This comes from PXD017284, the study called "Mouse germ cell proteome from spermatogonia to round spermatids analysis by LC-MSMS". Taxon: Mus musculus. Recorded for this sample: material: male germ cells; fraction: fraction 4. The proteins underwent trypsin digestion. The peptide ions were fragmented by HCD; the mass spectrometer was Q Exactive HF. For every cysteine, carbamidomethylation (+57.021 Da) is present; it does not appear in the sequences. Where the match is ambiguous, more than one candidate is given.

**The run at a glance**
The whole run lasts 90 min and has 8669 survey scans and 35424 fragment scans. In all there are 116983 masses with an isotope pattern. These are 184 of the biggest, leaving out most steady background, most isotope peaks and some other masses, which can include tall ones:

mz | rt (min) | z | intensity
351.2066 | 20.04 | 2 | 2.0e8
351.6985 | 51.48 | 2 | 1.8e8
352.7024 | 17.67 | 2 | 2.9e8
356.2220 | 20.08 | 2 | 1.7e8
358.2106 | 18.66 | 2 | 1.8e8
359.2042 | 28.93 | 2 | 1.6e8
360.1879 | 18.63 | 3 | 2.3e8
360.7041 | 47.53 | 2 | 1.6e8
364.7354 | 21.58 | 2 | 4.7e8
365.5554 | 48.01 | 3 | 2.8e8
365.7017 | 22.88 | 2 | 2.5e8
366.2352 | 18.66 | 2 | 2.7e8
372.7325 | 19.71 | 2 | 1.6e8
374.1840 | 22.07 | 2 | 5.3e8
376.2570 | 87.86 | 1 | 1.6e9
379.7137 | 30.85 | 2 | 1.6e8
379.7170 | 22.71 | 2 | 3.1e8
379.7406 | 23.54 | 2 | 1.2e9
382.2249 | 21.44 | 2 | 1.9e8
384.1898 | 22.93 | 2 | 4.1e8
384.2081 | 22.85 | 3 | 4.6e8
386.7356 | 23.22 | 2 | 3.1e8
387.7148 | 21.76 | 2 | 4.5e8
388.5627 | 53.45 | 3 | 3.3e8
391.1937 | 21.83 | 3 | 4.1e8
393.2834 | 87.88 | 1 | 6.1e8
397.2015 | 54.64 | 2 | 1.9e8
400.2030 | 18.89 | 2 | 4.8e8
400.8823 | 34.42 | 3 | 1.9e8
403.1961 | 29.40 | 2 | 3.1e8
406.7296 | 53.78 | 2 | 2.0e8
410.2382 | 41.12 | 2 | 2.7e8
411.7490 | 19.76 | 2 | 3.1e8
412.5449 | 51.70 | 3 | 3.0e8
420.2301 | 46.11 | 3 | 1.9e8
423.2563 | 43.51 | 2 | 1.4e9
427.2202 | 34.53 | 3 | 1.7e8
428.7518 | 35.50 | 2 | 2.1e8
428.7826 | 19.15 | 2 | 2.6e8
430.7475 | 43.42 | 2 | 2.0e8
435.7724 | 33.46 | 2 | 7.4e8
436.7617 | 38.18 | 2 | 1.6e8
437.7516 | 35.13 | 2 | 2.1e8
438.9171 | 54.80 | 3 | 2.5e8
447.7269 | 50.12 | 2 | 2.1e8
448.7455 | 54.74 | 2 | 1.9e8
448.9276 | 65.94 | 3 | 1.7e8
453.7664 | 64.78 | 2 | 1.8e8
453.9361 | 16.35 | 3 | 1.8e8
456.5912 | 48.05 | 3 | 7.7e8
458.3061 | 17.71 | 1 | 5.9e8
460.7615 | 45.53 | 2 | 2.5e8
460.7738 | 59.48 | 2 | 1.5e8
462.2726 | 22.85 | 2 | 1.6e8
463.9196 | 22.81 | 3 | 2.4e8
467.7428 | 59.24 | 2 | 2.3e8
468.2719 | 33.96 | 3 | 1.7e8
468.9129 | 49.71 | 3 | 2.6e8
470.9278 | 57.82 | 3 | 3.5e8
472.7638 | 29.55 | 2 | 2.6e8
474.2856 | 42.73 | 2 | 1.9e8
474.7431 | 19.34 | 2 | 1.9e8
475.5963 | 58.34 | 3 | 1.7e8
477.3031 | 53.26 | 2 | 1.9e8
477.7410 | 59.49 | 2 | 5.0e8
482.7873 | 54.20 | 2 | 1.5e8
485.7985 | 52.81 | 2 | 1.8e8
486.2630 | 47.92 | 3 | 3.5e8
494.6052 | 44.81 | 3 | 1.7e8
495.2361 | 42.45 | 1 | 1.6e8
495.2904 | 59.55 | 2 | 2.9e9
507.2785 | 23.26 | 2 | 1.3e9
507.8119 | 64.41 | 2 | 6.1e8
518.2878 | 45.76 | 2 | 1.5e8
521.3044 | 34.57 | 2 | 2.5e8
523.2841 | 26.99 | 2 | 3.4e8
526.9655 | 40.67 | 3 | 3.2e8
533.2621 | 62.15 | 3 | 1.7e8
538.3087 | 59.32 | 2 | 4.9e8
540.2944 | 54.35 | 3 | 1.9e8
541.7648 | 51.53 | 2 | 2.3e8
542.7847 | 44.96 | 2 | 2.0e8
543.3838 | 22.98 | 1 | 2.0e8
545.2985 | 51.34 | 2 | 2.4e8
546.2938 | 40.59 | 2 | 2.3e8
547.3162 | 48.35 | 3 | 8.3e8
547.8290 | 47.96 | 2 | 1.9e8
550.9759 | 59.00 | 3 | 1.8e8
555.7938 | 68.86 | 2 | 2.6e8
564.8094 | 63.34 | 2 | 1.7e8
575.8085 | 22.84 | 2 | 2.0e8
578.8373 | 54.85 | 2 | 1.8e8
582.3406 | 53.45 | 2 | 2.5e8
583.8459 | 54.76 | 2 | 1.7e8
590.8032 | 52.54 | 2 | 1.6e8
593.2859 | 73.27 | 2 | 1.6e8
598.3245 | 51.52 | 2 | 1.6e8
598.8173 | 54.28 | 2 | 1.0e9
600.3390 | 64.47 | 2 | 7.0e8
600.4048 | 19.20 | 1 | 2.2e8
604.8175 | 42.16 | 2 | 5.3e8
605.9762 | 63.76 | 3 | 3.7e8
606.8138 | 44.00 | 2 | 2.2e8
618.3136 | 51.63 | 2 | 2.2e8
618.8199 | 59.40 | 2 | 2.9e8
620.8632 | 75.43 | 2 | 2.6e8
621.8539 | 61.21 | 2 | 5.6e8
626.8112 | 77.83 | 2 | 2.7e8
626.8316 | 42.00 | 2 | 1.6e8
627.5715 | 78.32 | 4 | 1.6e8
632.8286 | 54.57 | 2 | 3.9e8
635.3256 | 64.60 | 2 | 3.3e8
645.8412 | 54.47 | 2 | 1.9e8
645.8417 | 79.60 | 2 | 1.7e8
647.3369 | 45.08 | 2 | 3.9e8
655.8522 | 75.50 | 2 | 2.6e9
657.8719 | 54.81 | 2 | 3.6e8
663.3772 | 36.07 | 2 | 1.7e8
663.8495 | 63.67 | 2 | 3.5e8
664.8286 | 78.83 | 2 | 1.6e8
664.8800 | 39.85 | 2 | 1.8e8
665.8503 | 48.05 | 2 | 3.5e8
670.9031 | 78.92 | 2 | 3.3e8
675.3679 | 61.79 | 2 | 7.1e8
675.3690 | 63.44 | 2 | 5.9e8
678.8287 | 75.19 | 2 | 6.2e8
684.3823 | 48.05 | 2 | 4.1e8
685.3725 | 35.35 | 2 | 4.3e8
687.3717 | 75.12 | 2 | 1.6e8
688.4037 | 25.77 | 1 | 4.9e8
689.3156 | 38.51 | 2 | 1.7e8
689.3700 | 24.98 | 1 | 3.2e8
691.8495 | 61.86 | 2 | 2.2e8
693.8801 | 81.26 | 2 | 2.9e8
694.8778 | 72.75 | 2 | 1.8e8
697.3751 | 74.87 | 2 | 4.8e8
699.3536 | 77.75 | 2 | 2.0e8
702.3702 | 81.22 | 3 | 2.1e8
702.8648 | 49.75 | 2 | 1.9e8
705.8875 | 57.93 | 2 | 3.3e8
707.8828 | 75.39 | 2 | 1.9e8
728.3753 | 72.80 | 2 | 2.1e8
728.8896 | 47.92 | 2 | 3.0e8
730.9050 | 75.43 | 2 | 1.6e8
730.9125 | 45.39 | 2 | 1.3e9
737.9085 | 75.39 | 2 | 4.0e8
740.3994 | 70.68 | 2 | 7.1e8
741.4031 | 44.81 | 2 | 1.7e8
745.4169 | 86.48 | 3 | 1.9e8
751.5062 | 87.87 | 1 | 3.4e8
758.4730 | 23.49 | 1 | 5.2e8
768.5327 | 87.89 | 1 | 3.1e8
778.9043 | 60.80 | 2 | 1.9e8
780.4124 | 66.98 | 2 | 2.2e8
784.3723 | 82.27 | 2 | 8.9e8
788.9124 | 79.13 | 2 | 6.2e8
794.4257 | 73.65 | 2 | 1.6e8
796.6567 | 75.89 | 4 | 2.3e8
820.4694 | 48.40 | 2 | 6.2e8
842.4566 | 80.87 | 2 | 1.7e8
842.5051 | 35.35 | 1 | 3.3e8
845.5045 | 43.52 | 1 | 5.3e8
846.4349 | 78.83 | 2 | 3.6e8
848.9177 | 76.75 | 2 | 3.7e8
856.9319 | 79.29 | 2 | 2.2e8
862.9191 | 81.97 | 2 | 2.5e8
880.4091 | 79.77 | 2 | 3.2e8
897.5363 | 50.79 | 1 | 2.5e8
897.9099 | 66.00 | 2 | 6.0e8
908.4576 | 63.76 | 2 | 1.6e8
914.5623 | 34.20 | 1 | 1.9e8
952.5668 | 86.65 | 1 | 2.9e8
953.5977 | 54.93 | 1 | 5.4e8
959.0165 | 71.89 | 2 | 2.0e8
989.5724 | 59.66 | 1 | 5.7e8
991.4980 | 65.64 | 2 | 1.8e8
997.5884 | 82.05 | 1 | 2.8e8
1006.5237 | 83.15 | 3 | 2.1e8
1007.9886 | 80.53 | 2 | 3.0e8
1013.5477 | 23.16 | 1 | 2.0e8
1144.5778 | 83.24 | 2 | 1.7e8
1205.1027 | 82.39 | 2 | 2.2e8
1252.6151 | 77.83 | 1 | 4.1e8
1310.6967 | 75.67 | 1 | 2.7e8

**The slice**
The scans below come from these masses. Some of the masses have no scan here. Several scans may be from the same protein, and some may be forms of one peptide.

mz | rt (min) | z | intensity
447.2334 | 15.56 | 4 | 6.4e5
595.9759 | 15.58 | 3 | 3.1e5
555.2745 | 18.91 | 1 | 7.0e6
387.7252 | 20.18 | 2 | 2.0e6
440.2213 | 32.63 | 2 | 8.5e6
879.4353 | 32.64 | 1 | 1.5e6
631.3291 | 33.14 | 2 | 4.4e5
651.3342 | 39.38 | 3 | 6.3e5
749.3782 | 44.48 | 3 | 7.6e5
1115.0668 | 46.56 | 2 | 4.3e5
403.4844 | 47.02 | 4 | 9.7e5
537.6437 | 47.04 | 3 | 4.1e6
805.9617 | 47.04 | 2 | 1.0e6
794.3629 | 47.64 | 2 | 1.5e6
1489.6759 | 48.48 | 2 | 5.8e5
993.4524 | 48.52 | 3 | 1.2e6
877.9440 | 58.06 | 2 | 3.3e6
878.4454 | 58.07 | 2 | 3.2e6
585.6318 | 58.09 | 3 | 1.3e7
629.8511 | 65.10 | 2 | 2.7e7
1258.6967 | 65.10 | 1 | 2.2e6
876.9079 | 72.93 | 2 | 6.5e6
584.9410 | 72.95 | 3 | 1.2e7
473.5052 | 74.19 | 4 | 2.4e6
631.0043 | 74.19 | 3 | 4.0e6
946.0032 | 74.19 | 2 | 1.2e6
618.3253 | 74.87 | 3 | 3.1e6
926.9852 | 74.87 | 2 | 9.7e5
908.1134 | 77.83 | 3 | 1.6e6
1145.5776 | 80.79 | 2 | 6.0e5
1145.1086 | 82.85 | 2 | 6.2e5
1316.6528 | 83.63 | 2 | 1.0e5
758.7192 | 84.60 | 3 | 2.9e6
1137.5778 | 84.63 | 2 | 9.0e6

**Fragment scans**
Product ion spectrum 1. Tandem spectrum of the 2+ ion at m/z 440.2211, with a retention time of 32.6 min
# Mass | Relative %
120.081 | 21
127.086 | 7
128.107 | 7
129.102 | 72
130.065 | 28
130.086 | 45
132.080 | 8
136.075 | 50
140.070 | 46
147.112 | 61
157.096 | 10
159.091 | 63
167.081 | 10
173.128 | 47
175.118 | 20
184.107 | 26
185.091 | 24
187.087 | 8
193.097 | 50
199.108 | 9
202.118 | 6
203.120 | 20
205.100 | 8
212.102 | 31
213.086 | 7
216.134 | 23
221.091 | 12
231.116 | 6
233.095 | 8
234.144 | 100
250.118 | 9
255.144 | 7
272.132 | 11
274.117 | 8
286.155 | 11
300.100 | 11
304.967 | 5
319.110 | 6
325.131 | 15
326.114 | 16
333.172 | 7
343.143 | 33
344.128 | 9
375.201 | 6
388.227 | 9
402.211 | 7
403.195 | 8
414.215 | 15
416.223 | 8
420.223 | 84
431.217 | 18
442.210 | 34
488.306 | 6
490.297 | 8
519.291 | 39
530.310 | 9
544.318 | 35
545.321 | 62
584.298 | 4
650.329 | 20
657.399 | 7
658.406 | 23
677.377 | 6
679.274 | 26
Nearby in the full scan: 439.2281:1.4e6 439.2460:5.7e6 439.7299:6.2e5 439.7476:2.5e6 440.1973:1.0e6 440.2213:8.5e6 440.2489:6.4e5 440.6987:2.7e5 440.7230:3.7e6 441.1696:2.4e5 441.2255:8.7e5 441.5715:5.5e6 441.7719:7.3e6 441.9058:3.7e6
Matched peaks:
129.102 → y1-H2O
130.086 → y1-NH3
147.112 → y1
159.091 → imm W
202.118 → a2
203.120 → int MV-CO
205.100 → int TM-CO
212.102 → b2-H2O
213.086 → b2-NH3
216.134 → y2-H2O
231.116 → int MV
233.095 → int TM
234.144 → y2
274.117 → int WS
286.155 → int VW
343.143 → b3-H2O
344.128 → b3-NH3
402.211 → y3-H2O
403.195 → y3-NH3
420.223 → y3
431.217 → precursor-H2O²⁺
442.210 → b4-H2O
519.291 → y4
650.329 → y5
Best match: QTMVWSK
Chance of being right: 99%
Other candidates: none

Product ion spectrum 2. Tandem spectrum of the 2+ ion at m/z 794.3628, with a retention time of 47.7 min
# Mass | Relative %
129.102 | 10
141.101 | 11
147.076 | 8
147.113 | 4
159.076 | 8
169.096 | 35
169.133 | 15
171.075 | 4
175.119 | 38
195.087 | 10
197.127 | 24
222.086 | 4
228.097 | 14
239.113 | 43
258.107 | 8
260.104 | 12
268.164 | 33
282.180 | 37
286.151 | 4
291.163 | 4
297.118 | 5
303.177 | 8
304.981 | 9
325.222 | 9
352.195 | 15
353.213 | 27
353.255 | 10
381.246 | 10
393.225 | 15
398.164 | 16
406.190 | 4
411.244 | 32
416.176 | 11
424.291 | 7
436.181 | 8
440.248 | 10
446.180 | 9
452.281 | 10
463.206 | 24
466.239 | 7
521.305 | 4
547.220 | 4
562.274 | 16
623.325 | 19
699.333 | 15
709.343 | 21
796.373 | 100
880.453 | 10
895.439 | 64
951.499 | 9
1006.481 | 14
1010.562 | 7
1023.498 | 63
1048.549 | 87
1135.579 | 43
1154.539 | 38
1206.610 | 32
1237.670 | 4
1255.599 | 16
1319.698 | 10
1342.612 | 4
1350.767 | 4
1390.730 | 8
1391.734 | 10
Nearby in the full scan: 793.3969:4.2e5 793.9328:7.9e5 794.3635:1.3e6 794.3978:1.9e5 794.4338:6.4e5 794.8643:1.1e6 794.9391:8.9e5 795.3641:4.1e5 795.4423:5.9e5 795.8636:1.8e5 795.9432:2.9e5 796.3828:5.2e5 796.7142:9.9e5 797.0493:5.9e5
Matched peaks:
159.076 → b2
175.119 → y1
228.097 → b3-H2O
286.151 → y2-NH3
303.177 → y2
416.176 → b5-H2O
446.180 → y3-NH3
463.206 → y3
547.220 → b6-H2O
562.274 → y4
709.343 → y5
796.373 → y6
895.439 → y7
1006.481 → y8-NH3
1023.498 → y8
1154.539 → y9
1342.612 → y11
Best match: ASSSTMQVSFVCQR
Chance of being right: 99%
Other candidates: none

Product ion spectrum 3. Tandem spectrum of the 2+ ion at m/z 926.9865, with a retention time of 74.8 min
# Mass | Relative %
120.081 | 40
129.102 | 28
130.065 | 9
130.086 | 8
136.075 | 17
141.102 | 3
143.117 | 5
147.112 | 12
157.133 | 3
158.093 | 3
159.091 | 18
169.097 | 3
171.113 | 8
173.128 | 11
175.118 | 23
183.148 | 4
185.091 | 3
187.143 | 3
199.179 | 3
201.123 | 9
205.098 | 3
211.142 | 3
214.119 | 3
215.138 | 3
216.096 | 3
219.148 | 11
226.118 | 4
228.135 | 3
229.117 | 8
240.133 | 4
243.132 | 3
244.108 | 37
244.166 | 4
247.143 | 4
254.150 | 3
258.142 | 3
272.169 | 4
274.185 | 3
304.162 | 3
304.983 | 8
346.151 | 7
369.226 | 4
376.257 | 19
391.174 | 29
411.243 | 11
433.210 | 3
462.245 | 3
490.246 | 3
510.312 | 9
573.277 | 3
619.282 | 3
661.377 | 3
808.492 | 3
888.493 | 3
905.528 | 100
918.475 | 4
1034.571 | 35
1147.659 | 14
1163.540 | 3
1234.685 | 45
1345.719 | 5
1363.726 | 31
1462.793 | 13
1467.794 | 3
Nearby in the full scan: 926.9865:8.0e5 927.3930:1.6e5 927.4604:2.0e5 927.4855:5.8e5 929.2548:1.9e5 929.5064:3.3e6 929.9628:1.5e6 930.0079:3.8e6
Matched peaks:
120.081 → imm F
141.102 → int PA-CO
158.093 → y1-NH3
159.091 → imm W
169.097 → int PA
173.128 → int SL-CO
175.118 → y1
201.123 → int SL
205.098 → int GF
215.138 → int LE-CO
219.148 → int FV-CO
228.135 → int QV
229.117 → int VE
243.132 → int LE
244.108 → b2
247.143 → int FV
274.185 → y2
304.162 → int GFV
391.174 → b3
411.243 → y3
433.210 → int GFVE
462.245 → a4
490.246 → b4
510.312 → y4
619.282 → b5
888.493 → y8-NH3
905.528 → y8
918.475 → precursor-NH3²⁺
1034.571 → y9
1147.659 → y10
1234.685 → y11
1345.719 → y12-H2O
1363.726 → y12
1462.793 → y13
Best match: WGFVESLEPAQVVHVR
Chance of being right: 99%
Other candidates: none

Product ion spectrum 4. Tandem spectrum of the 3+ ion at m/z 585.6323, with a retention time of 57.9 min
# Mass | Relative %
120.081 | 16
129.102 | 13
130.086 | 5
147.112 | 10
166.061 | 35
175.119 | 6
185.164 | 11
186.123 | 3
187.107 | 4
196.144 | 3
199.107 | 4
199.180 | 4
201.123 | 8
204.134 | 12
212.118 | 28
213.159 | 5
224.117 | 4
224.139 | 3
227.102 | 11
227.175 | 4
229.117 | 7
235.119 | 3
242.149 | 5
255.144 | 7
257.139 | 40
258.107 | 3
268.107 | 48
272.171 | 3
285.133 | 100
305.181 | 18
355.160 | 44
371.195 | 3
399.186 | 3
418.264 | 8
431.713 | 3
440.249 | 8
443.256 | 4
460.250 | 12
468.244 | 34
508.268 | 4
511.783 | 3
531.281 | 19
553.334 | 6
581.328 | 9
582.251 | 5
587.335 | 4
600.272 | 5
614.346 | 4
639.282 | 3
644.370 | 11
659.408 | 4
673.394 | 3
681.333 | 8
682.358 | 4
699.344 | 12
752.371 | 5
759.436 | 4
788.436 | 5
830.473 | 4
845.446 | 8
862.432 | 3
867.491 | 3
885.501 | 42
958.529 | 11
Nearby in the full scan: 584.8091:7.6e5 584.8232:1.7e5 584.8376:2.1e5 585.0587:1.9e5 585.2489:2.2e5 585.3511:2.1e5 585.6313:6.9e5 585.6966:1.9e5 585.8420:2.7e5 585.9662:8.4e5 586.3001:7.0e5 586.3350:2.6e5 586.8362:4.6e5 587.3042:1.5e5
Matched peaks:
120.081 → imm F
175.119 → y1
255.144 → y2-NH3
257.139 → y5-H2O²⁺
272.171 → y2
460.250 → y4
531.281 → y5
600.272 → b5
644.370 → y6
681.333 → b6-H2O
699.344 → b6
862.432 → y8
Best match: ESFVHVPPSMLASTPR
Chance of being right: 99%
Other candidates: none

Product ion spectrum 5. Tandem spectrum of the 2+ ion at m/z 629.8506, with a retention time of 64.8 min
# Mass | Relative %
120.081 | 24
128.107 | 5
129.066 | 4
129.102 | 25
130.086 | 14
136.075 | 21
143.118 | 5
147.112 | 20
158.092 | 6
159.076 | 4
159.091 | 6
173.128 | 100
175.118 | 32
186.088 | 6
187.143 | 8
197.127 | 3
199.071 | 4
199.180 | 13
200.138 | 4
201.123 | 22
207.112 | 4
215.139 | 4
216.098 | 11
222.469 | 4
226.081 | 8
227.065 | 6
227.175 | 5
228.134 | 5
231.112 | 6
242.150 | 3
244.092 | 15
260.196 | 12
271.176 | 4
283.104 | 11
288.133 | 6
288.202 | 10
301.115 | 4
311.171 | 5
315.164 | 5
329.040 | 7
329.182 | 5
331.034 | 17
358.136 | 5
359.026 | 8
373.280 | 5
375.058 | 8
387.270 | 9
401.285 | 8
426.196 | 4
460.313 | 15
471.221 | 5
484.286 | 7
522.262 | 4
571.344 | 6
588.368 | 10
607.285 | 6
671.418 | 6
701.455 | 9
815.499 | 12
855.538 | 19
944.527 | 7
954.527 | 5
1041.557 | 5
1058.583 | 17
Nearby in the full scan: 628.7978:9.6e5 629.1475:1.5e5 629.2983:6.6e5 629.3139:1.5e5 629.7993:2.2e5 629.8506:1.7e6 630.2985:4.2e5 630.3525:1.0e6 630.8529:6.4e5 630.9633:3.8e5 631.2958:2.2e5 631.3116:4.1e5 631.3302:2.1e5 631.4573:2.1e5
Matched peaks:
129.102 → y1-H2O
130.086 → y1-NH3
147.112 → y1
173.128 → a2
201.123 → b2
260.196 → y2
311.171 → int LQS-H2O
315.164 → b3
329.182 → int LQS
358.136 → int NEN
373.280 → y3
426.196 → b4-H2O
460.313 → y4
471.221 → int LNEN
571.344 → y5-NH3
588.368 → y5
701.455 → y6
815.499 → y7
944.527 → y8
1041.557 → y9-NH3
1058.583 → y9
Best match: SLNENLQSILK
Chance of being right: 99%
Other candidates: none

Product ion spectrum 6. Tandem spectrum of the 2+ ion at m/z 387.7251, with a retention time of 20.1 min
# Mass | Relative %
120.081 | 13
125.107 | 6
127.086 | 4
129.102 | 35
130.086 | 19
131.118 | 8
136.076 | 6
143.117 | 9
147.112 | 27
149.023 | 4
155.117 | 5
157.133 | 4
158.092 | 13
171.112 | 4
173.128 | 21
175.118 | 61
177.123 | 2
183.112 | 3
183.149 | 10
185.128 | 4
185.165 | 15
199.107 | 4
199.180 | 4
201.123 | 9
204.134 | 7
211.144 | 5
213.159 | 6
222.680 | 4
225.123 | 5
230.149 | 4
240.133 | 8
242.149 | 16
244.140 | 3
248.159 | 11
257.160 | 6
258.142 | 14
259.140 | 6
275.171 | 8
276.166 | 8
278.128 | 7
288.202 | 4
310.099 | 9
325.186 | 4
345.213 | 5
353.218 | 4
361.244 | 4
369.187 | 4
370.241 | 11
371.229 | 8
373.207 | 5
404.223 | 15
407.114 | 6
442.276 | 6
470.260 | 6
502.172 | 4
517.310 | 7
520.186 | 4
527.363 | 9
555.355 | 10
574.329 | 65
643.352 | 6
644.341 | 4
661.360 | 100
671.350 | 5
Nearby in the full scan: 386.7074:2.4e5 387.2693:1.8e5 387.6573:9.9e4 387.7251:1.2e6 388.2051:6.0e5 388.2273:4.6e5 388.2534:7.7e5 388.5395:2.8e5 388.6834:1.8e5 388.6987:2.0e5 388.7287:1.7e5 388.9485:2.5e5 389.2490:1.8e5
Matched peaks:
143.117 → int GL-CO
158.092 → y1-NH3
171.112 → int GL
173.128 → a2
175.118 → y1
183.112 → b2-H2O
201.123 → b2
230.149 → a3
240.133 → b3-H2O
242.149 → int LQ
258.142 → b3
259.140 → y2-NH3
276.166 → y2
353.218 → b4-H2O
371.229 → b4
404.223 → y3
517.310 → y4
574.329 → y5
643.352 → y6-H2O
661.360 → y6
Best match: LSGLQTR
Chance of being right: 99%
Other candidates: none

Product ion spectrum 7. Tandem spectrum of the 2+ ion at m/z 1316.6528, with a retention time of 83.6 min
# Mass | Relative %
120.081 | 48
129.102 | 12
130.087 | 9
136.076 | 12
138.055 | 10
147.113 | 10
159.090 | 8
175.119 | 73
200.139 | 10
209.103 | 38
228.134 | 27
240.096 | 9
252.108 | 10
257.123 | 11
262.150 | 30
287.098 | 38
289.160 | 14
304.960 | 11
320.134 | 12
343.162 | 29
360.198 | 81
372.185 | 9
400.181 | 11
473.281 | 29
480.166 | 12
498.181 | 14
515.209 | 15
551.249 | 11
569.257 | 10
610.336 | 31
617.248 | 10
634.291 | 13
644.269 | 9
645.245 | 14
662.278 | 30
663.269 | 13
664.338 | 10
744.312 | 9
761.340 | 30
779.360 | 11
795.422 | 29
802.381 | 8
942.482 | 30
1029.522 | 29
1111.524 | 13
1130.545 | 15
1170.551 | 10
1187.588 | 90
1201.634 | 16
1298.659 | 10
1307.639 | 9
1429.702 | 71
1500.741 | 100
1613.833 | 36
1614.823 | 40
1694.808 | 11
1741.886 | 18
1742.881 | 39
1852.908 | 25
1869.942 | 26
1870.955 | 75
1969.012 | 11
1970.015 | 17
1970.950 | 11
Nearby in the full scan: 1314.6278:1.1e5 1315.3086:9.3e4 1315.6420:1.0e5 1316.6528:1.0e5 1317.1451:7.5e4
Matched peaks:
120.081 → imm F
175.119 → y1
200.139 → int NL-CO
228.134 → int NL
257.123 → int QQ
287.098 → b3
289.160 → y2
343.162 → int DNL
360.198 → y3
372.185 → a4
400.181 → b4
473.281 → y4
498.181 → b5-NH3
515.209 → b5
610.336 → y5
644.269 → b6-H2O
645.245 → b6-NH3
662.278 → b6
744.312 → b7-NH3
761.340 → b7
795.422 → y7
942.482 → y8
1029.522 → y9
1130.545 → b10
1170.551 → y11-NH3
1187.588 → y11
1429.702 → y13
1500.741 → b14
1613.833 → y15
1741.886 → y16
1742.881 → y16 13C
1852.908 → y17-NH3
1869.942 → y17
1870.955 → y17 13C
1969.012 → y18
1970.015 → y18 13C
Best match: GDNLDFVQQLAIEGTSFGQHIANR via the M+2 peak
Chance of being right: 99%
Other candidates: none

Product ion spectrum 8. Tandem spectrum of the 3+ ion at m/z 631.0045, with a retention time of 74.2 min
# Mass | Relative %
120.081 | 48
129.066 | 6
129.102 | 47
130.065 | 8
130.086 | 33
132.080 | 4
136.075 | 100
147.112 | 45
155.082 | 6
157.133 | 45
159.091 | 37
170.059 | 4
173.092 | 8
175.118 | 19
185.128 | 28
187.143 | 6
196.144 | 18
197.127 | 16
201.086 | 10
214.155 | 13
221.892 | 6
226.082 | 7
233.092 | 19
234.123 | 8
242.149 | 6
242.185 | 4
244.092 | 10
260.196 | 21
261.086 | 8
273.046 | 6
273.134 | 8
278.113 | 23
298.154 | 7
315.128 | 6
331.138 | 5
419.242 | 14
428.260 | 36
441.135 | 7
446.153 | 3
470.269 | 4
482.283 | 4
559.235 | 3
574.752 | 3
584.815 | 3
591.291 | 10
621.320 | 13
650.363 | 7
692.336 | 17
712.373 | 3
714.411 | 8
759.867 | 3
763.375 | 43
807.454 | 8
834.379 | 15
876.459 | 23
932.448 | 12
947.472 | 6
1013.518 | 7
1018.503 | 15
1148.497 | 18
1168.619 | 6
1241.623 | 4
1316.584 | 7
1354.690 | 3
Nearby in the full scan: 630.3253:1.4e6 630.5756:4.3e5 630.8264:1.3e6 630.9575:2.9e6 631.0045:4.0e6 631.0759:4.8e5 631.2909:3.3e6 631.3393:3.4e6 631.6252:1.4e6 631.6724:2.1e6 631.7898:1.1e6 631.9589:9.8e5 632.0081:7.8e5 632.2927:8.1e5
Matched peaks:
129.102 → y1-H2O
130.086 → y1-NH3
136.075 → imm Y
147.112 → y1
159.091 → imm W
187.143 → y3²⁺
242.185 → y2-H2O
260.196 → y2
261.086 → b2-NH3
278.113 → b2
650.363 → y11²⁺
714.411 → y12²⁺
759.867 → b12²⁺
807.454 → y13²⁺
1316.584 → b10-H2O
Best match: YNWKENLDRDIALLK
Chance of being right: 90%
Other candidates: none

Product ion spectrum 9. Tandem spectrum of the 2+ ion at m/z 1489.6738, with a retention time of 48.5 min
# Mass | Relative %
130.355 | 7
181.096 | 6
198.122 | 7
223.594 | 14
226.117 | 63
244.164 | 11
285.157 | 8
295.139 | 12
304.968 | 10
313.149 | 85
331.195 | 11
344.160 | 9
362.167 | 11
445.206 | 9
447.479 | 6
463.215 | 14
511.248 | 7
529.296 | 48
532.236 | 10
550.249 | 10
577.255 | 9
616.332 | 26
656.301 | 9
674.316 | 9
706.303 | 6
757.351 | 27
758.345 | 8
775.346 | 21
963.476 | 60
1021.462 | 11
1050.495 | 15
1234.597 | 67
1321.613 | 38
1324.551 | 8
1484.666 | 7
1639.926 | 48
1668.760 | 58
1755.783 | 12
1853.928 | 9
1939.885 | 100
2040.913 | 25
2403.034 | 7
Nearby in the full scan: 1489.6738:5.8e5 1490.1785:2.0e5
Matched peaks:
198.122 → int PQ-CO
226.117 → int PQ
244.164 → y2
295.139 → int PQS-H2O
313.149 → int PQS
331.195 → y3
344.160 → b3-H2O
362.167 → b3
463.215 → int PTYT
511.248 → int PQSPT
529.296 → y5
532.236 → int PSYSP
577.255 → b5
616.332 → y6
656.301 → b6-H2O
674.316 → b6
757.351 → b7-H2O
758.345 → b7-NH3
775.346 → b7
963.476 → y9
1021.462 → b9-H2O
1050.495 → y10
1234.597 → y12
1321.613 → y13
1484.666 → y14
1668.760 → y16
1755.783 → y17
1939.885 → y19
2040.913 → y20
Best match: YTPQSPTYTPSSPSYSPSSPSYSPTSPK
Chance of being right: 99%
Other candidates: none

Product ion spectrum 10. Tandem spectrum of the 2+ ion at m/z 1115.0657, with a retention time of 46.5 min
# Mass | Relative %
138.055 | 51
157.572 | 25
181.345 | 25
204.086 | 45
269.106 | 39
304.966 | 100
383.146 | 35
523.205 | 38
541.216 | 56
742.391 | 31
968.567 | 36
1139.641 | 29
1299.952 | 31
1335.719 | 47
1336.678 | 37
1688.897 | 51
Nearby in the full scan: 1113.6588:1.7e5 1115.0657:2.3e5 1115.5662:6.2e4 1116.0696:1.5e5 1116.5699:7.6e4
Matched peaks:
269.106 → b2
383.146 → b3
523.205 → b5-H2O
541.216 → b5
1335.719 → y12
1688.897 → y15
Best match: HMNSAPQKPTLLSQATFTEK
Chance of being right: 60%
Other candidates: none

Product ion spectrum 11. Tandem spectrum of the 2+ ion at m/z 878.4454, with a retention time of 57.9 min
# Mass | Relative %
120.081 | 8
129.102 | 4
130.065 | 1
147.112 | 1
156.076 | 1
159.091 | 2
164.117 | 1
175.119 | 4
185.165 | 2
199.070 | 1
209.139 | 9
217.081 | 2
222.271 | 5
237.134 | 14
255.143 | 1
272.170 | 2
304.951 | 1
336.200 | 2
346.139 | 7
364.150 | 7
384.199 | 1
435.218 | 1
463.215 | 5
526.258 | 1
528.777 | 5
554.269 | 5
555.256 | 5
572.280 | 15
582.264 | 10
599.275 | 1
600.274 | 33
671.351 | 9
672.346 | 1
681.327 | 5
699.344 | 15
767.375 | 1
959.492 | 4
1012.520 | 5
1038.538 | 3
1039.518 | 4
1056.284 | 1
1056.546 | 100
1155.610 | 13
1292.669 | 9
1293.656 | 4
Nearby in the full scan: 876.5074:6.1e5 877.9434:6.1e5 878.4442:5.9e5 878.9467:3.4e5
Matched peaks:
120.081 → imm F
175.119 → y1
199.070 → b2-H2O
209.139 → int VH-CO
217.081 → b2
237.134 → int VH
255.143 → y2-NH3
272.170 → y2
336.200 → int VHV
346.139 → b3-H2O
364.150 → b3
384.199 → int FVH
463.215 → b4
528.777 → y10²⁺
572.280 → a5
582.264 → b5-H2O
600.274 → b5
671.351 → a6
681.327 → b6-H2O
699.344 → b6
959.492 → y9
1038.538 → y10-H2O
1039.518 → y10-NH3
1056.546 → y10
1155.610 → y11
1292.669 → y12
Best match: ESFVHVPPSMLASTPR via the M+1 peak
Chance of being right: 99%
Other candidates: none

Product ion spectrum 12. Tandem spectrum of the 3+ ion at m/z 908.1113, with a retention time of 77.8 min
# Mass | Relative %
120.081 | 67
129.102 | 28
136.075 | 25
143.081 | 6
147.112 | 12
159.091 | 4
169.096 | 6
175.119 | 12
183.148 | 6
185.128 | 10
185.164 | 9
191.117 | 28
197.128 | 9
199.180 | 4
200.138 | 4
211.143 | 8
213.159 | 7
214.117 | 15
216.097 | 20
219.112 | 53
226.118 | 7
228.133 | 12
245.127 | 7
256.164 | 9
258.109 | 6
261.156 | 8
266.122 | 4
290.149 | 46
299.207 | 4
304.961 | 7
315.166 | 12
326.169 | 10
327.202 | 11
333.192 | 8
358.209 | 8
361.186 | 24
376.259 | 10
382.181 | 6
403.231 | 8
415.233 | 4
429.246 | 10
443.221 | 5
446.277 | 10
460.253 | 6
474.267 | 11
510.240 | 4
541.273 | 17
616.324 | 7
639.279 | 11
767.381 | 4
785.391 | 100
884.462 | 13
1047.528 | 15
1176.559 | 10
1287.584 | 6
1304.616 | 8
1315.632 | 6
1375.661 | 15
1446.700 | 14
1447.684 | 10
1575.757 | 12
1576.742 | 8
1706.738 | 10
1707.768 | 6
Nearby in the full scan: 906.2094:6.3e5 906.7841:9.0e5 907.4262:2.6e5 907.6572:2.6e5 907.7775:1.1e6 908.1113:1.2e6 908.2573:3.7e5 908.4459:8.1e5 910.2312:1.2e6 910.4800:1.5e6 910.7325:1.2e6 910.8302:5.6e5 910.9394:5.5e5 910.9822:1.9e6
Matched peaks:
120.081 → imm F
129.102 → y1-H2O
136.075 → imm Y
143.081 → int AA
147.112 → y1
185.128 → int AL
185.164 → int LV-CO
191.117 → a2
197.128 → int VP
200.138 → int QV-CO
213.159 → int LV
214.117 → int AAA
216.097 → int SQ
219.112 → b2
228.133 → int QV
245.127 → int PF
256.164 → int AAL
258.109 → int QE
266.122 → int HQ
290.149 → b3
315.166 → int VSQ
327.202 → int AAAL
333.192 → a4
361.186 → b4
443.221 → int SQVQ
446.277 → a5
474.267 → b5
541.273 → y4
767.381 → y6-H2O
785.391 → y6
884.462 → y7
1047.528 → y8
1176.559 → y9
1287.584 → y10-NH3
1304.616 → y10
1375.661 → y11
1446.700 → y12
1575.757 → y13
Best match: FAAALVSQVQMEAAQEYVPFHQEK via the M+1 peak
Chance of being right: 98%
Other candidates: none

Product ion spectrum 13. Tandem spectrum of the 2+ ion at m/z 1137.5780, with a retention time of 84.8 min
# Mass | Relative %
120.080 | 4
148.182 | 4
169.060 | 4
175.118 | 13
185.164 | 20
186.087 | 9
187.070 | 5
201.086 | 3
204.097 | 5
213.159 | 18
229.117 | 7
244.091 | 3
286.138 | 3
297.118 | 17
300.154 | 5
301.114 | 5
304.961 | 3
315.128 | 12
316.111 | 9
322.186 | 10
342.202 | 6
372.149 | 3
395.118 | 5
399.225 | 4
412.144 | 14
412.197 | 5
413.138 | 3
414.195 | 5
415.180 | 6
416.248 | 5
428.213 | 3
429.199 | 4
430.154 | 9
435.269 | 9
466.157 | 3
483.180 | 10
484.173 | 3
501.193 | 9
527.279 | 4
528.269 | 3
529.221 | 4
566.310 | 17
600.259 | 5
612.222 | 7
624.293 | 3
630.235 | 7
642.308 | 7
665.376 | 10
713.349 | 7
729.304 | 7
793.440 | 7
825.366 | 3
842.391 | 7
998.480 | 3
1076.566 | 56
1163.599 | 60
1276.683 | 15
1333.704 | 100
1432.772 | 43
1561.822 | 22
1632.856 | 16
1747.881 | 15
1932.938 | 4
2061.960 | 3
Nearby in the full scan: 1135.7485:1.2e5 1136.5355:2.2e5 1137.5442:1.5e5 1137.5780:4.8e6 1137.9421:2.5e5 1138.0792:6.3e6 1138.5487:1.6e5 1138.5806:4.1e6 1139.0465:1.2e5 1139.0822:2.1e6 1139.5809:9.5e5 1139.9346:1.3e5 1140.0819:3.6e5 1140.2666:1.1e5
Matched peaks:
120.080 → imm F
169.060 → int EG-H2O
175.118 → y1
185.164 → a2
186.087 → int GQ
187.070 → int EG
201.086 → int AE
213.159 → b2
229.117 → int VE
244.091 → int QD
286.138 → int VEG
297.118 → int EGQ-H2O
300.154 → int AEV
301.114 → int GQD
315.128 → int EGQ
316.111 → int DAE
322.186 → y2
342.202 → b3
372.149 → int GQDA
399.225 → b4
412.197 → int PWQ
414.195 → int VEGQ
415.180 → int DAEV
430.154 → int EGQD
435.269 → y3
527.279 → b5
566.310 → y4
624.293 → b6-H2O
642.308 → b6
665.376 → y5
713.349 → b7
793.440 → y6
825.366 → b8-NH3
842.391 → b8
998.480 → b10
1076.566 → y8
1163.599 → y9
1276.683 → y10
1333.704 → y11
1432.772 → y12
1561.822 → y13
1632.856 → y14
1747.881 → y15
1932.938 → y17
Best match: IVEGQDAEVGLSPWQVMLFR
Chance of being right: 99%
Other candidates: none

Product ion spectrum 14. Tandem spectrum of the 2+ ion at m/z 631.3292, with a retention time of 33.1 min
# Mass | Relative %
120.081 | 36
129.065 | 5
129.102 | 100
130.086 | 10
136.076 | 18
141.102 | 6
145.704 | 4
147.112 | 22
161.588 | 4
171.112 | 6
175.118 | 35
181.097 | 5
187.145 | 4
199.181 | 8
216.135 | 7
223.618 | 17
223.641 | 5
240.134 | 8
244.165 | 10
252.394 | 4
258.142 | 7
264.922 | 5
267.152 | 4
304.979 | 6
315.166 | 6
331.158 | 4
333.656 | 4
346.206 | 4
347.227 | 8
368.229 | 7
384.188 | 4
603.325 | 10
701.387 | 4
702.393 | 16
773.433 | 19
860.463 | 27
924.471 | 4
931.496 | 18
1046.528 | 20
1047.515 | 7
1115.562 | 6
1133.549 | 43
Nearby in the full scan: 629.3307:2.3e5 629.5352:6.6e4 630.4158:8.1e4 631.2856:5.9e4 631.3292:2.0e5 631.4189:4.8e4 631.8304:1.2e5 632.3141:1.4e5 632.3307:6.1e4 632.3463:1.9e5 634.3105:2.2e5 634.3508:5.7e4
Matched peaks:
175.118 → y1
216.135 → b2
240.134 → int SAV-H2O
258.142 → int SAV
331.158 → b3
368.229 → y3-NH3
384.188 → b4-H2O
603.325 → y5
702.393 → y6
773.433 → y7
860.463 → y8
931.496 → y9
1046.528 → y10
1115.562 → y11-H2O
1133.549 → y11
Best match: KSDASAVMSPLR
Chance of being right: 99%
Other candidates: none

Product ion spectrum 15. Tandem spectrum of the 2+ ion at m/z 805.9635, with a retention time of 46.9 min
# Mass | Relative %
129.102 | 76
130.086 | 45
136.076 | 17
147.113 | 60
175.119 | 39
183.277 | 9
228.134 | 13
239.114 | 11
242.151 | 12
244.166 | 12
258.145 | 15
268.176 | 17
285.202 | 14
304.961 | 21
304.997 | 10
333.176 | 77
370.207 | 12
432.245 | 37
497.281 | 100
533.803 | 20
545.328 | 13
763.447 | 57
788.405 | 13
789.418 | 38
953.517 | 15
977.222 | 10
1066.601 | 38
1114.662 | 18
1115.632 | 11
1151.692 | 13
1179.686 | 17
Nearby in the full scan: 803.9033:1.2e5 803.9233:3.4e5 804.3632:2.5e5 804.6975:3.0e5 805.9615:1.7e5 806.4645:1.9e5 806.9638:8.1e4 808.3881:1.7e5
Matched peaks:
129.102 → y1-H2O
130.086 → y1-NH3
147.113 → y1
258.145 → y2-H2O
268.176 → b2-NH3
285.202 → b2
333.176 → y3
432.245 → y4
497.281 → b4
533.803 → b11²⁺
545.328 → y5
953.517 → b10
1066.601 → b11
1151.692 → a12
1179.686 → b12
Best match: KRPN[Deamidated]GVSAAALLVGEK
Chance of being right: 85%
Other candidates: none

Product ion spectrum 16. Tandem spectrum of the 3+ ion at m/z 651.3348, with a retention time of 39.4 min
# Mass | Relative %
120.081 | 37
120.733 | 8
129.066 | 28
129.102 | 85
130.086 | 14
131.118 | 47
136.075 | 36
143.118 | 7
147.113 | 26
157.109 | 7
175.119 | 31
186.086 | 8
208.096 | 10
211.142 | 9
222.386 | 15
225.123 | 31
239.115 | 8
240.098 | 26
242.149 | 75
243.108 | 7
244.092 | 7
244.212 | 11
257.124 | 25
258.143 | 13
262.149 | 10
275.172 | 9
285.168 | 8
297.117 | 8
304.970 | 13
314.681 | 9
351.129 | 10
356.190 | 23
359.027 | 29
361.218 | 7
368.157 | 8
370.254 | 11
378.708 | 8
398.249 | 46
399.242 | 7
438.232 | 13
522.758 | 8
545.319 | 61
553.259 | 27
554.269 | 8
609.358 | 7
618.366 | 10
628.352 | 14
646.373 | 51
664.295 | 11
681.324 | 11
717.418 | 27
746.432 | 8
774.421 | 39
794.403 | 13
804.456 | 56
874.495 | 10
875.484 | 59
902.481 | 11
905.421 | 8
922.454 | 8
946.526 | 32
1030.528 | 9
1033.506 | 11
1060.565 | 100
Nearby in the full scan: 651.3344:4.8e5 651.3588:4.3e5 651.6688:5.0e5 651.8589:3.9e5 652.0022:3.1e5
Matched peaks:
120.081 → imm F
129.102 → y1-H2O
130.086 → y1-NH3
136.075 → imm Y
147.113 → y1
258.143 → y2-NH3
275.172 → y2
285.168 → b2
314.681 → b5-H2O²⁺
370.254 → a3
378.708 → b6-H2O²⁺
398.249 → b3
438.232 → y3
545.319 → b4
553.259 → y4
618.366 → a5
628.352 → b5-H2O
646.373 → b5
664.295 → y5-NH3
681.324 → y5
746.432 → a6
774.421 → b6
794.403 → y6
902.481 → b7
905.421 → y7-NH3
922.454 → y7
1030.528 → b8
1033.506 → y8-NH3
Best match: RQIFTQQQQLQDYQK
Chance of being right: 99%
Other candidates: none
Looks chimeric with: LQNAASATALVSR, 2+, precursor 651.36. Ions: y1 175.119, b2 242.149, y2 262.149, b3 356.190, y3 361.218, y7 717.418, y8 804.456, y10 946.526, y11 1060.565

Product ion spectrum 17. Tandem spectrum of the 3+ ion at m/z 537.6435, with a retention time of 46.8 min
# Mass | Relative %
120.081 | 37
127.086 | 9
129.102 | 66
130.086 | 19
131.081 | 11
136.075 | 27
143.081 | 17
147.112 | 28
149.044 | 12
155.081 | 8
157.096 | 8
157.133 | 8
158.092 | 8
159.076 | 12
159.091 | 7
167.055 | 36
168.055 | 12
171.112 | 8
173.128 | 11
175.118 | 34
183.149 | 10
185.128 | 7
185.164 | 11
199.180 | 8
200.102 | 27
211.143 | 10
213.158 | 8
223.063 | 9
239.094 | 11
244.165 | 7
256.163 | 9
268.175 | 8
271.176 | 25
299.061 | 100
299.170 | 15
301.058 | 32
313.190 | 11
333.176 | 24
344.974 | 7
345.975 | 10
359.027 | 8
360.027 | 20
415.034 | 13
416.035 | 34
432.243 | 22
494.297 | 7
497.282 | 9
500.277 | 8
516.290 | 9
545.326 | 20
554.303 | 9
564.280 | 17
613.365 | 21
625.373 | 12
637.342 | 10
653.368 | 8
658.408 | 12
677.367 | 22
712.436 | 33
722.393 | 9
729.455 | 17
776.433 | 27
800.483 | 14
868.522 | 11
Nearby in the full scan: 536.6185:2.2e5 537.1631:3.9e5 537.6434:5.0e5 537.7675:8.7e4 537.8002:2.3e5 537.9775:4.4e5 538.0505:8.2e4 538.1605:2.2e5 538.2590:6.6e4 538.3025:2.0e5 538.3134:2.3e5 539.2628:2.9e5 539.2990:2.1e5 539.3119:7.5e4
Same neutral mass as scan 15, at another charge and at about the same time. Shared peaks include that scan's b4, y1, y3, y4 and y5.
Matched peaks:
129.102 → y1-H2O
130.086 → y1-NH3
147.112 → y1
256.163 → int AAL
268.175 → b2-NH3
333.176 → y3
432.243 → y4
497.282 → b4
545.326 → y5
554.303 → b5
625.373 → a6
653.368 → b6
658.408 → y6
722.393 → b7-H2O
729.455 → y7
800.483 → y8
Best match: KRPN[Deamidated]GVSAAALLVGEK
Chance of being right: 98%
Other candidates: none

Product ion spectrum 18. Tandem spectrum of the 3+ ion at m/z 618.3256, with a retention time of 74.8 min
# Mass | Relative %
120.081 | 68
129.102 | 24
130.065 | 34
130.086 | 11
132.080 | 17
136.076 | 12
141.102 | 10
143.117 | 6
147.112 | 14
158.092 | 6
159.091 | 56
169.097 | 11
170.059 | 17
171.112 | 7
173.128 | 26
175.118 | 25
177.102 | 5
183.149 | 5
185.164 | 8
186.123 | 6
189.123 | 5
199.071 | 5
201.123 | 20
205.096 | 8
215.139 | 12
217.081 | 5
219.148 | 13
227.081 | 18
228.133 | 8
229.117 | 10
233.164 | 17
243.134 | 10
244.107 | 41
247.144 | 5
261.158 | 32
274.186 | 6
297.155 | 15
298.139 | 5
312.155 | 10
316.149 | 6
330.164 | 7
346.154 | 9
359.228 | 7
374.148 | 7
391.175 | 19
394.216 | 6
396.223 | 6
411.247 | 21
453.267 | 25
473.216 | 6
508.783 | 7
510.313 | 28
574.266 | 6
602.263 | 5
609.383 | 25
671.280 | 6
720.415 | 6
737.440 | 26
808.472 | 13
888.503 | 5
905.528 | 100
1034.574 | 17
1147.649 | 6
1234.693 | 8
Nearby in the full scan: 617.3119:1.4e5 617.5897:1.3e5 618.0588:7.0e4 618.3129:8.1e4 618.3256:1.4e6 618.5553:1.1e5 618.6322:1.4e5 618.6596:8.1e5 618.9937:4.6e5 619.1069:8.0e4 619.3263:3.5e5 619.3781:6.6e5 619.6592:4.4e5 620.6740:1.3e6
Same neutral mass as scan 3, at another charge and at about the same time. Recurring here: that scan's y1, y2, y3, y4, y8, y9, y10 and y11.
Matched peaks:
120.081 → imm F
141.102 → int PA-CO
158.092 → y1-NH3
159.091 → imm W
169.097 → int PA
173.128 → int SL-CO
175.118 → y1
177.102 → int GF-CO
199.071 → int ES-H2O
201.123 → int SL
205.096 → int GF
215.139 → int LE-CO
217.081 → int ES
228.133 → int QV
229.117 → int VE
243.134 → int LE
244.107 → b2
247.144 → y4-NH3²⁺
274.186 → y2
297.155 → int PAQ
298.139 → int EPA
312.155 → int ESL-H2O
316.149 → int VES
330.164 → int ESL
391.175 → b3
394.216 → y3-NH3
396.223 → int PAQV
411.247 → y3
453.267 → y8²⁺
508.783 → y9-H2O²⁺
510.313 → y4
609.383 → y5
720.415 → y6-NH3
737.440 → y6
808.472 → y7
888.503 → y8-NH3
905.528 → y8
1034.574 → y9
1147.649 → y10
1234.693 → y11
Best match: WGFVESLEPAQVVHVR
Chance of being right: 99%
Other candidates: none

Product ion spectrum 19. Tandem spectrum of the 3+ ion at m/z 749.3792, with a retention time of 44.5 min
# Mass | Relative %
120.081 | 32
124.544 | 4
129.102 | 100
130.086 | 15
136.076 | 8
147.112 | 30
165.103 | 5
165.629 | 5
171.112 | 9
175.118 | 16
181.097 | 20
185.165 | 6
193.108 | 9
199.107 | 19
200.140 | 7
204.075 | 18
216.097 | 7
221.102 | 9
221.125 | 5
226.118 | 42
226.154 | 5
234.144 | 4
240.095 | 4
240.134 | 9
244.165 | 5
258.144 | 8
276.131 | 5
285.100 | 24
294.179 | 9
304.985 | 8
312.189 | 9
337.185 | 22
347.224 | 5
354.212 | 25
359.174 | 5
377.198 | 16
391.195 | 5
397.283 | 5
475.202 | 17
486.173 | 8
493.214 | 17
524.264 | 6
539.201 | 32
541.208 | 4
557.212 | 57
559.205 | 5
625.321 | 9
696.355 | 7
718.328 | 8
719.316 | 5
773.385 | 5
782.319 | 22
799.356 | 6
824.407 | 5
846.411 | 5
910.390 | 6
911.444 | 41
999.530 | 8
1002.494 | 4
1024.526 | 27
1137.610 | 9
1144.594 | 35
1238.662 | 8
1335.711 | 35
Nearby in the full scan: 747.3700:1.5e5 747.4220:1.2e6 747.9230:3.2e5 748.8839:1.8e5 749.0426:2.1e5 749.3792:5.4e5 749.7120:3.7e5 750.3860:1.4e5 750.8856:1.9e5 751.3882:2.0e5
Matched peaks:
120.081 → imm F
129.102 → y1-H2O
130.086 → y1-NH3
147.112 → y1
171.112 → int PT-CO
181.097 → int PT-H2O
199.107 → int PT
216.097 → int SQ
221.102 → b2-CH4SO
226.118 → int PQ
226.154 → int KP
258.144 → y2-H2O
285.100 → b2
294.179 → int PTL-H2O
312.189 → int PTL
354.212 → int PQK
377.198 → y3
486.173 → b4
493.214 → b5-CH4SO
524.264 → y4
539.201 → b5-H2O
557.212 → b5
625.321 → y5
696.355 → y6
718.328 → b7-CH4SO
782.319 → b7
824.407 → y7
911.444 → y8
1024.526 → y9
1137.610 → y10
1238.662 → y11
1335.711 → y12
Best match: HM[Oxidation]NSAPQKPTLLSQATFTEK via the M+1 peak
Chance of being right: 99%
Other candidates: none

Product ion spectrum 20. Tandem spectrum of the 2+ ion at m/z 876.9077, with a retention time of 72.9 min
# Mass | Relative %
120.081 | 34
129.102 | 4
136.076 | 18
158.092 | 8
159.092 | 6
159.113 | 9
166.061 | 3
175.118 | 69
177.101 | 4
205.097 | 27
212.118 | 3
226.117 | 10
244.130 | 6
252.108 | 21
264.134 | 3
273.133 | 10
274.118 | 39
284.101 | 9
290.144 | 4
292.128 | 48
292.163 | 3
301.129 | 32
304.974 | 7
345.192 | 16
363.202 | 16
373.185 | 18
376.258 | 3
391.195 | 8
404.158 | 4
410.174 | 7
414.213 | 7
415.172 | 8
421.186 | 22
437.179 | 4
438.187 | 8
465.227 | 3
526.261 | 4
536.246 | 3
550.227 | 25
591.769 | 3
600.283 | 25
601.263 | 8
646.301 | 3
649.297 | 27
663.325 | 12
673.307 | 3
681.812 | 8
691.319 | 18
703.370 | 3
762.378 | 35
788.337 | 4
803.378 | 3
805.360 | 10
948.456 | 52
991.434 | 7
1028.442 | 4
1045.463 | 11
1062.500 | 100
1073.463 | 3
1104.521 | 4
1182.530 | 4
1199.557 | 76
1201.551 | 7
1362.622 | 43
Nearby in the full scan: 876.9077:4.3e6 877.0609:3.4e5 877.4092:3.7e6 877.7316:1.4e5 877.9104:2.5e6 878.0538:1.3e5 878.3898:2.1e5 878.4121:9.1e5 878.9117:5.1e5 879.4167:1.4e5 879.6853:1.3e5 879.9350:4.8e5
Matched peaks:
120.081 → imm F
136.076 → imm Y
158.092 → y1-NH3
159.092 → imm W
175.118 → y1
177.101 → a2
205.097 → b2
226.117 → int GSV-H2O
244.130 → int GSV
252.108 → int HN
264.134 → a3
273.133 → int YH-CO
274.118 → b3-H2O
290.144 → y2
292.128 → b3
301.129 → int YH
363.202 → a4
373.185 → b4-H2O
391.195 → b4
404.158 → y3-NH3
414.213 → int NWL
415.172 → int YHN
421.186 → y3
438.187 → int HNW
536.246 → b5-H2O
550.227 → y4
591.769 → y9-NH3²⁺
600.283 → y9²⁺
649.297 → y5
663.325 → a6
673.307 → b6-H2O
681.812 → y10²⁺
691.319 → b6
762.378 → y6
788.337 → b7-NH3
803.378 → y13²⁺
805.360 → b7
948.456 → y7
991.434 → b8
1062.500 → y8
1104.521 → b9
1182.530 → y9-NH3
1199.557 → y9
1362.622 → y10
Best match: FGSVYHNWLVEMDR
Chance of being right: 99%
Other candidates: none

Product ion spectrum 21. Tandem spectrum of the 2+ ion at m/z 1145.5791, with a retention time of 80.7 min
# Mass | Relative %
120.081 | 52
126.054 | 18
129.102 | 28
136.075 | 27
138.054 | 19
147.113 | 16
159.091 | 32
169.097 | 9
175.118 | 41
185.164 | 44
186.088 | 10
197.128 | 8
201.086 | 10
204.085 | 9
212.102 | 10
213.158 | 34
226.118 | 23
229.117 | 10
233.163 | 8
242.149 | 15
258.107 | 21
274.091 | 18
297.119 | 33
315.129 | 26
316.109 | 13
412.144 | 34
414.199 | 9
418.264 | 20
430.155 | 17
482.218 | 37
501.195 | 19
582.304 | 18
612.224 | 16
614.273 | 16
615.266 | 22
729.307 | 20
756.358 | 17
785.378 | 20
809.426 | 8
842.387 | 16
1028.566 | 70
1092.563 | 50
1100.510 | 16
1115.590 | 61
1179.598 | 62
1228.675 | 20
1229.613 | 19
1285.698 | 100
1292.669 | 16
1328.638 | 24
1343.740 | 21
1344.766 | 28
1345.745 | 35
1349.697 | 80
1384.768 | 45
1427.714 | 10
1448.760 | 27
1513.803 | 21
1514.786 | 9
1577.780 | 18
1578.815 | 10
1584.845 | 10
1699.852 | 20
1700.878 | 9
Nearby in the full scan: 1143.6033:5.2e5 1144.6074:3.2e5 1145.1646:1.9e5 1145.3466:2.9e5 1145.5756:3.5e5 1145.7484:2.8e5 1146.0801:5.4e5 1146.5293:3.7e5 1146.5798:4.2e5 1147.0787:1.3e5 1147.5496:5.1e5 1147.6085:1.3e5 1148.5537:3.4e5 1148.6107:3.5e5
Against scan 13, this peptide measures about 16.00 Da heavier. Shared peaks include scan 13's b2, b8 and y1. Moved by the same mass: that scan's y4 to 582.304, y6 to 809.426, y8 to 1092.563, y9 to 1179.598, y10 to 1292.669.
Matched peaks:
120.081 → imm F
159.091 → imm W
175.118 → y1
185.164 → a2
213.158 → b2
297.119 → int EGQ-H2O
315.129 → int EGQ
414.199 → int VEGQ
430.155 → int EGQD
582.304 → y4
809.426 → y6
842.387 → b8
1028.566 → y8-CH4SO
1092.563 → y8
1115.590 → y9-CH4SO
1179.598 → y9
1228.675 → y10-CH4SO
1285.698 → y11-CH4SO
1292.669 → y10
1349.697 → y11
1384.768 → y12-CH4SO
1448.760 → y12
1513.803 → y13-CH4SO
1584.845 → y14-CH4SO
Best match: IVEGQDAEVGLSPWQVM[Oxidation]LFR
Chance of being right: 90%
Other candidates: none

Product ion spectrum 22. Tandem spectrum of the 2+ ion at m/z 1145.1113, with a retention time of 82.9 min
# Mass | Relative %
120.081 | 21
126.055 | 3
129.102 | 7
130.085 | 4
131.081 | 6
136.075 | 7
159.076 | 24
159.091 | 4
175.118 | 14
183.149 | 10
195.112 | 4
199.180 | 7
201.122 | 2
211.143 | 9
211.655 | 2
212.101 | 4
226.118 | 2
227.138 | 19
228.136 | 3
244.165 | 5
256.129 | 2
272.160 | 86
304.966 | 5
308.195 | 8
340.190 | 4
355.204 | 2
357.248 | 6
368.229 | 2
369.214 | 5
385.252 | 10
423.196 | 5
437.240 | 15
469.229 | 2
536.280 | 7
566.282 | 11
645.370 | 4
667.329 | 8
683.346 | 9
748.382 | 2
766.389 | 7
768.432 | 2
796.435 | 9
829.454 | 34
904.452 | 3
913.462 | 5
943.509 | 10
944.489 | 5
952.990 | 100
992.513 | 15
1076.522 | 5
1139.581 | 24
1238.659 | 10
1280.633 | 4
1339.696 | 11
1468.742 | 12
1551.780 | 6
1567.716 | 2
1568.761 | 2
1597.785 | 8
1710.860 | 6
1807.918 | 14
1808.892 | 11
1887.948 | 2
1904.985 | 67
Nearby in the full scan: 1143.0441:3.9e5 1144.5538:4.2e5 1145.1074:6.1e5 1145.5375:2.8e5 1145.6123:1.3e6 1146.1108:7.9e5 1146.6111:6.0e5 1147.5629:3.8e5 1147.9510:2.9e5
Matched peaks:
120.081 → imm F
131.081 → a2
136.075 → imm Y
159.076 → b2
175.118 → y1
183.149 → int IP-CO
195.112 → int PP
201.122 → int TV
211.143 → int IP
244.165 → a3
272.160 → b3
308.195 → int IPP
368.229 → y3-NH3
437.240 → int PPLE
469.229 → int PLEE
566.282 → int PPLEE
645.370 → y5
667.329 → int PPLEET
829.454 → y7
904.452 → y15²⁺
944.489 → y16-NH3²⁺
952.990 → y16²⁺
992.513 → y8
1139.581 → y9
1238.659 → y10
1339.696 → y11
1468.742 → y12
1597.785 → y13
1710.860 → y14
1807.918 → y15
1887.948 → y16-NH3
1904.985 → b17
Best match: SALIPPLEETVFYPSPYPIR
Chance of being right: 99%
Other candidates: none

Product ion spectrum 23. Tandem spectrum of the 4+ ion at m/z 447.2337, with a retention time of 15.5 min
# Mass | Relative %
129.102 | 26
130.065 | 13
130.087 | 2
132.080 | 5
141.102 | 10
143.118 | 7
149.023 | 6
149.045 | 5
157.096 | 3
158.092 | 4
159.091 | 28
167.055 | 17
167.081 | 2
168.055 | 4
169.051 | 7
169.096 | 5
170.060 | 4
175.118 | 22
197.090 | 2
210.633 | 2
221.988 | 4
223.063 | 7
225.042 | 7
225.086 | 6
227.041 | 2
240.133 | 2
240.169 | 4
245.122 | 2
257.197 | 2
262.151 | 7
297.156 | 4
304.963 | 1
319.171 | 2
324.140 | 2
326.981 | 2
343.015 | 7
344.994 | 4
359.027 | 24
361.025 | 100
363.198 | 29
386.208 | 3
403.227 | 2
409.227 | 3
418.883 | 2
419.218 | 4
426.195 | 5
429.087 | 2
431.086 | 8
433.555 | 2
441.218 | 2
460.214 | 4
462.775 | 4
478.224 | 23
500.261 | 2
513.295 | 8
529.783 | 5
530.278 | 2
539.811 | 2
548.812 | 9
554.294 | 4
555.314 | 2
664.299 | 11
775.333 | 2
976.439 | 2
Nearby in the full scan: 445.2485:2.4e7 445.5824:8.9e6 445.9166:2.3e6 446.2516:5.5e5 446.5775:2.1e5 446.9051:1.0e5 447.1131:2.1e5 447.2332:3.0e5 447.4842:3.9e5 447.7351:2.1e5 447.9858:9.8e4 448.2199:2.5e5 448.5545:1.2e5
Matched peaks:
129.102 → b2²⁺
158.092 → y1-NH3
159.091 → imm W
175.118 → y1
240.169 → b2-NH3
245.122 → y2-NH3
257.197 → b2
262.151 → y2
297.156 → int PAQ
324.140 → y5-NH3²⁺
363.198 → y3
426.195 → int PAQE
460.214 → y4-H2O
478.224 → y4
554.294 → int PAQEK
664.299 → y5
775.333 → y6-NH3
976.439 → y8
Best match: KKPAQEKPSQWDTSR
Chance of being right: 99%
Other candidates: none

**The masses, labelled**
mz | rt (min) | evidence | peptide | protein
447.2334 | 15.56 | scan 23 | KKPAQEKPSQWDTSR | Predicted gene 4779 (A0A1B0GR91)
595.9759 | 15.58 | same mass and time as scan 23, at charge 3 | KKPAQEKPSQWDTSR | Predicted gene 4779 (A0A1B0GR91)
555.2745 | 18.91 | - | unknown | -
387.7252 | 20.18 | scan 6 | LSGLQTR | Akap9
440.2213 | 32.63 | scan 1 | QTMVWSK | Predicted gene 4779 (A0A1B0GR91)
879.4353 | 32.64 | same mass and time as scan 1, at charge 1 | QTMVWSK | Predicted gene 4779 (A0A1B0GR91)
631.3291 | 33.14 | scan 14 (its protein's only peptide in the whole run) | KSDASAVMSPLR | Dennd5a (rests on one peptide)
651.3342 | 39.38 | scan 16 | RQIFTQQQQLQDYQK | Akap9
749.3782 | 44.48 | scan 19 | HM[Oxidation]NSAPQKPTLLSQATFTEK via the M+1 peak | Nup107
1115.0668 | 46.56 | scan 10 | HMNSAPQKPTLLSQATFTEK (uncertain) | Nup107, if the peptide is right
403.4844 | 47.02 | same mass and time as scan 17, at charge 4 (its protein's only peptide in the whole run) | KRPN[Deamidated]GVSAAALLVGEK | Splicing factor C9orf78 homolog (Q3TQI7) (rests on one peptide)
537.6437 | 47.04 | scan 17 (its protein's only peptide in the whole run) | KRPN[Deamidated]GVSAAALLVGEK | Splicing factor C9orf78 homolog (Q3TQI7) (rests on one peptide)
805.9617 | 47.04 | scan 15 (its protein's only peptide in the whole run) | KRPN[Deamidated]GVSAAALLVGEK | Splicing factor C9orf78 homolog (Q3TQI7) (rests on one peptide)
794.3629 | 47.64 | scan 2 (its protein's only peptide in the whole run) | ASSSTMQVSFVCQR | Becn1 (rests on one peptide)
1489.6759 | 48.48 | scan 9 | YTPQSPTYTPSSPSYSPSSPSYSPTSPK | Polr2a
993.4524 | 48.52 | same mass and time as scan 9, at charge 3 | YTPQSPTYTPSSPSYSPSSPSYSPTSPK | Polr2a
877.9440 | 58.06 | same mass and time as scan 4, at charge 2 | ESFVHVPPSMLASTPR | Predicted gene 4779 (A0A1B0GR91)
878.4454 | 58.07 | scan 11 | ESFVHVPPSMLASTPR via the M+1 peak | Predicted gene 4779 (A0A1B0GR91)
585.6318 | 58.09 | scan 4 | ESFVHVPPSMLASTPR | Predicted gene 4779 (A0A1B0GR91)
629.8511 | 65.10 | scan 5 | SLNENLQSILK | Xlr5c
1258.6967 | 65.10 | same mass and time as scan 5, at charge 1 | SLNENLQSILK | Xlr5c
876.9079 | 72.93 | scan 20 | FGSVYHNWLVEMDR | Xlr5c
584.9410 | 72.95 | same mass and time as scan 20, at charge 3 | FGSVYHNWLVEMDR | Xlr5c
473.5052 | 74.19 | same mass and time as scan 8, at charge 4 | YNWKENLDRDIALLK | F2 of Bos taurus, a contaminant
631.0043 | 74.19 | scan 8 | YNWKENLDRDIALLK | F2 of Bos taurus, a contaminant
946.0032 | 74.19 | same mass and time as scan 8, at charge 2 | YNWKENLDRDIALLK | F2 of Bos taurus, a contaminant
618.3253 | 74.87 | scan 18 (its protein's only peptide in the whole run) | WGFVESLEPAQVVHVR | Mrpl45 (rests on one peptide)
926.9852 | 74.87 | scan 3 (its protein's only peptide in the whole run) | WGFVESLEPAQVVHVR | Mrpl45 (rests on one peptide)
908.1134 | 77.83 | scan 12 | FAAALVSQVQMEAAQEYVPFHQEK via the M+1 peak | Akap9
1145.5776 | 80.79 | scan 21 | IVEGQDAEVGLSPWQVM[Oxidation]LFR | F2 of Bos taurus, a contaminant
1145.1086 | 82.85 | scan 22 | SALIPPLEETVFYPSPYPIR | Parl
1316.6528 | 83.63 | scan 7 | GDNLDFVQQLAIEGTSFGQHIANR via the M+2 peak | Predicted gene 4779 (A0A1B0GR91)
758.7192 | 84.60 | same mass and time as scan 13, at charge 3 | IVEGQDAEVGLSPWQVMLFR | F2 of Bos taurus, a contaminant
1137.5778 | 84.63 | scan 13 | IVEGQDAEVGLSPWQVMLFR | F2 of Bos taurus, a contaminant

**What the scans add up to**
- Scans 1, 4, 7, 11 and 23: 4 peptides of Predicted gene 4779 (Gm4779, A0A1B0GR91). These scans cover residues 85-108, 238-253, 276-282 and 356-370 of its 561 residues.
- Scans 5 and 20: 2 peptides of X-linked lymphocyte-regulated protein 5C (Xlr5c, Q9JJR2). These scans cover residues 95-105 and 122-135 of its 179 residues.
- Scans 6, 12 and 16: 3 peptides of A-kinase anchor protein 9 (Akap9, Q70FJ1). These scans cover residues 254-268, 1232-1238 and 2506-2529 of its 3797 residues.
- Scans 8, 13 and 21: 2 peptides of Prothrombin (F2, P00735, Bos taurus), a common contaminant. These scans cover residues 367-386 and 456-470 of its 625 residues.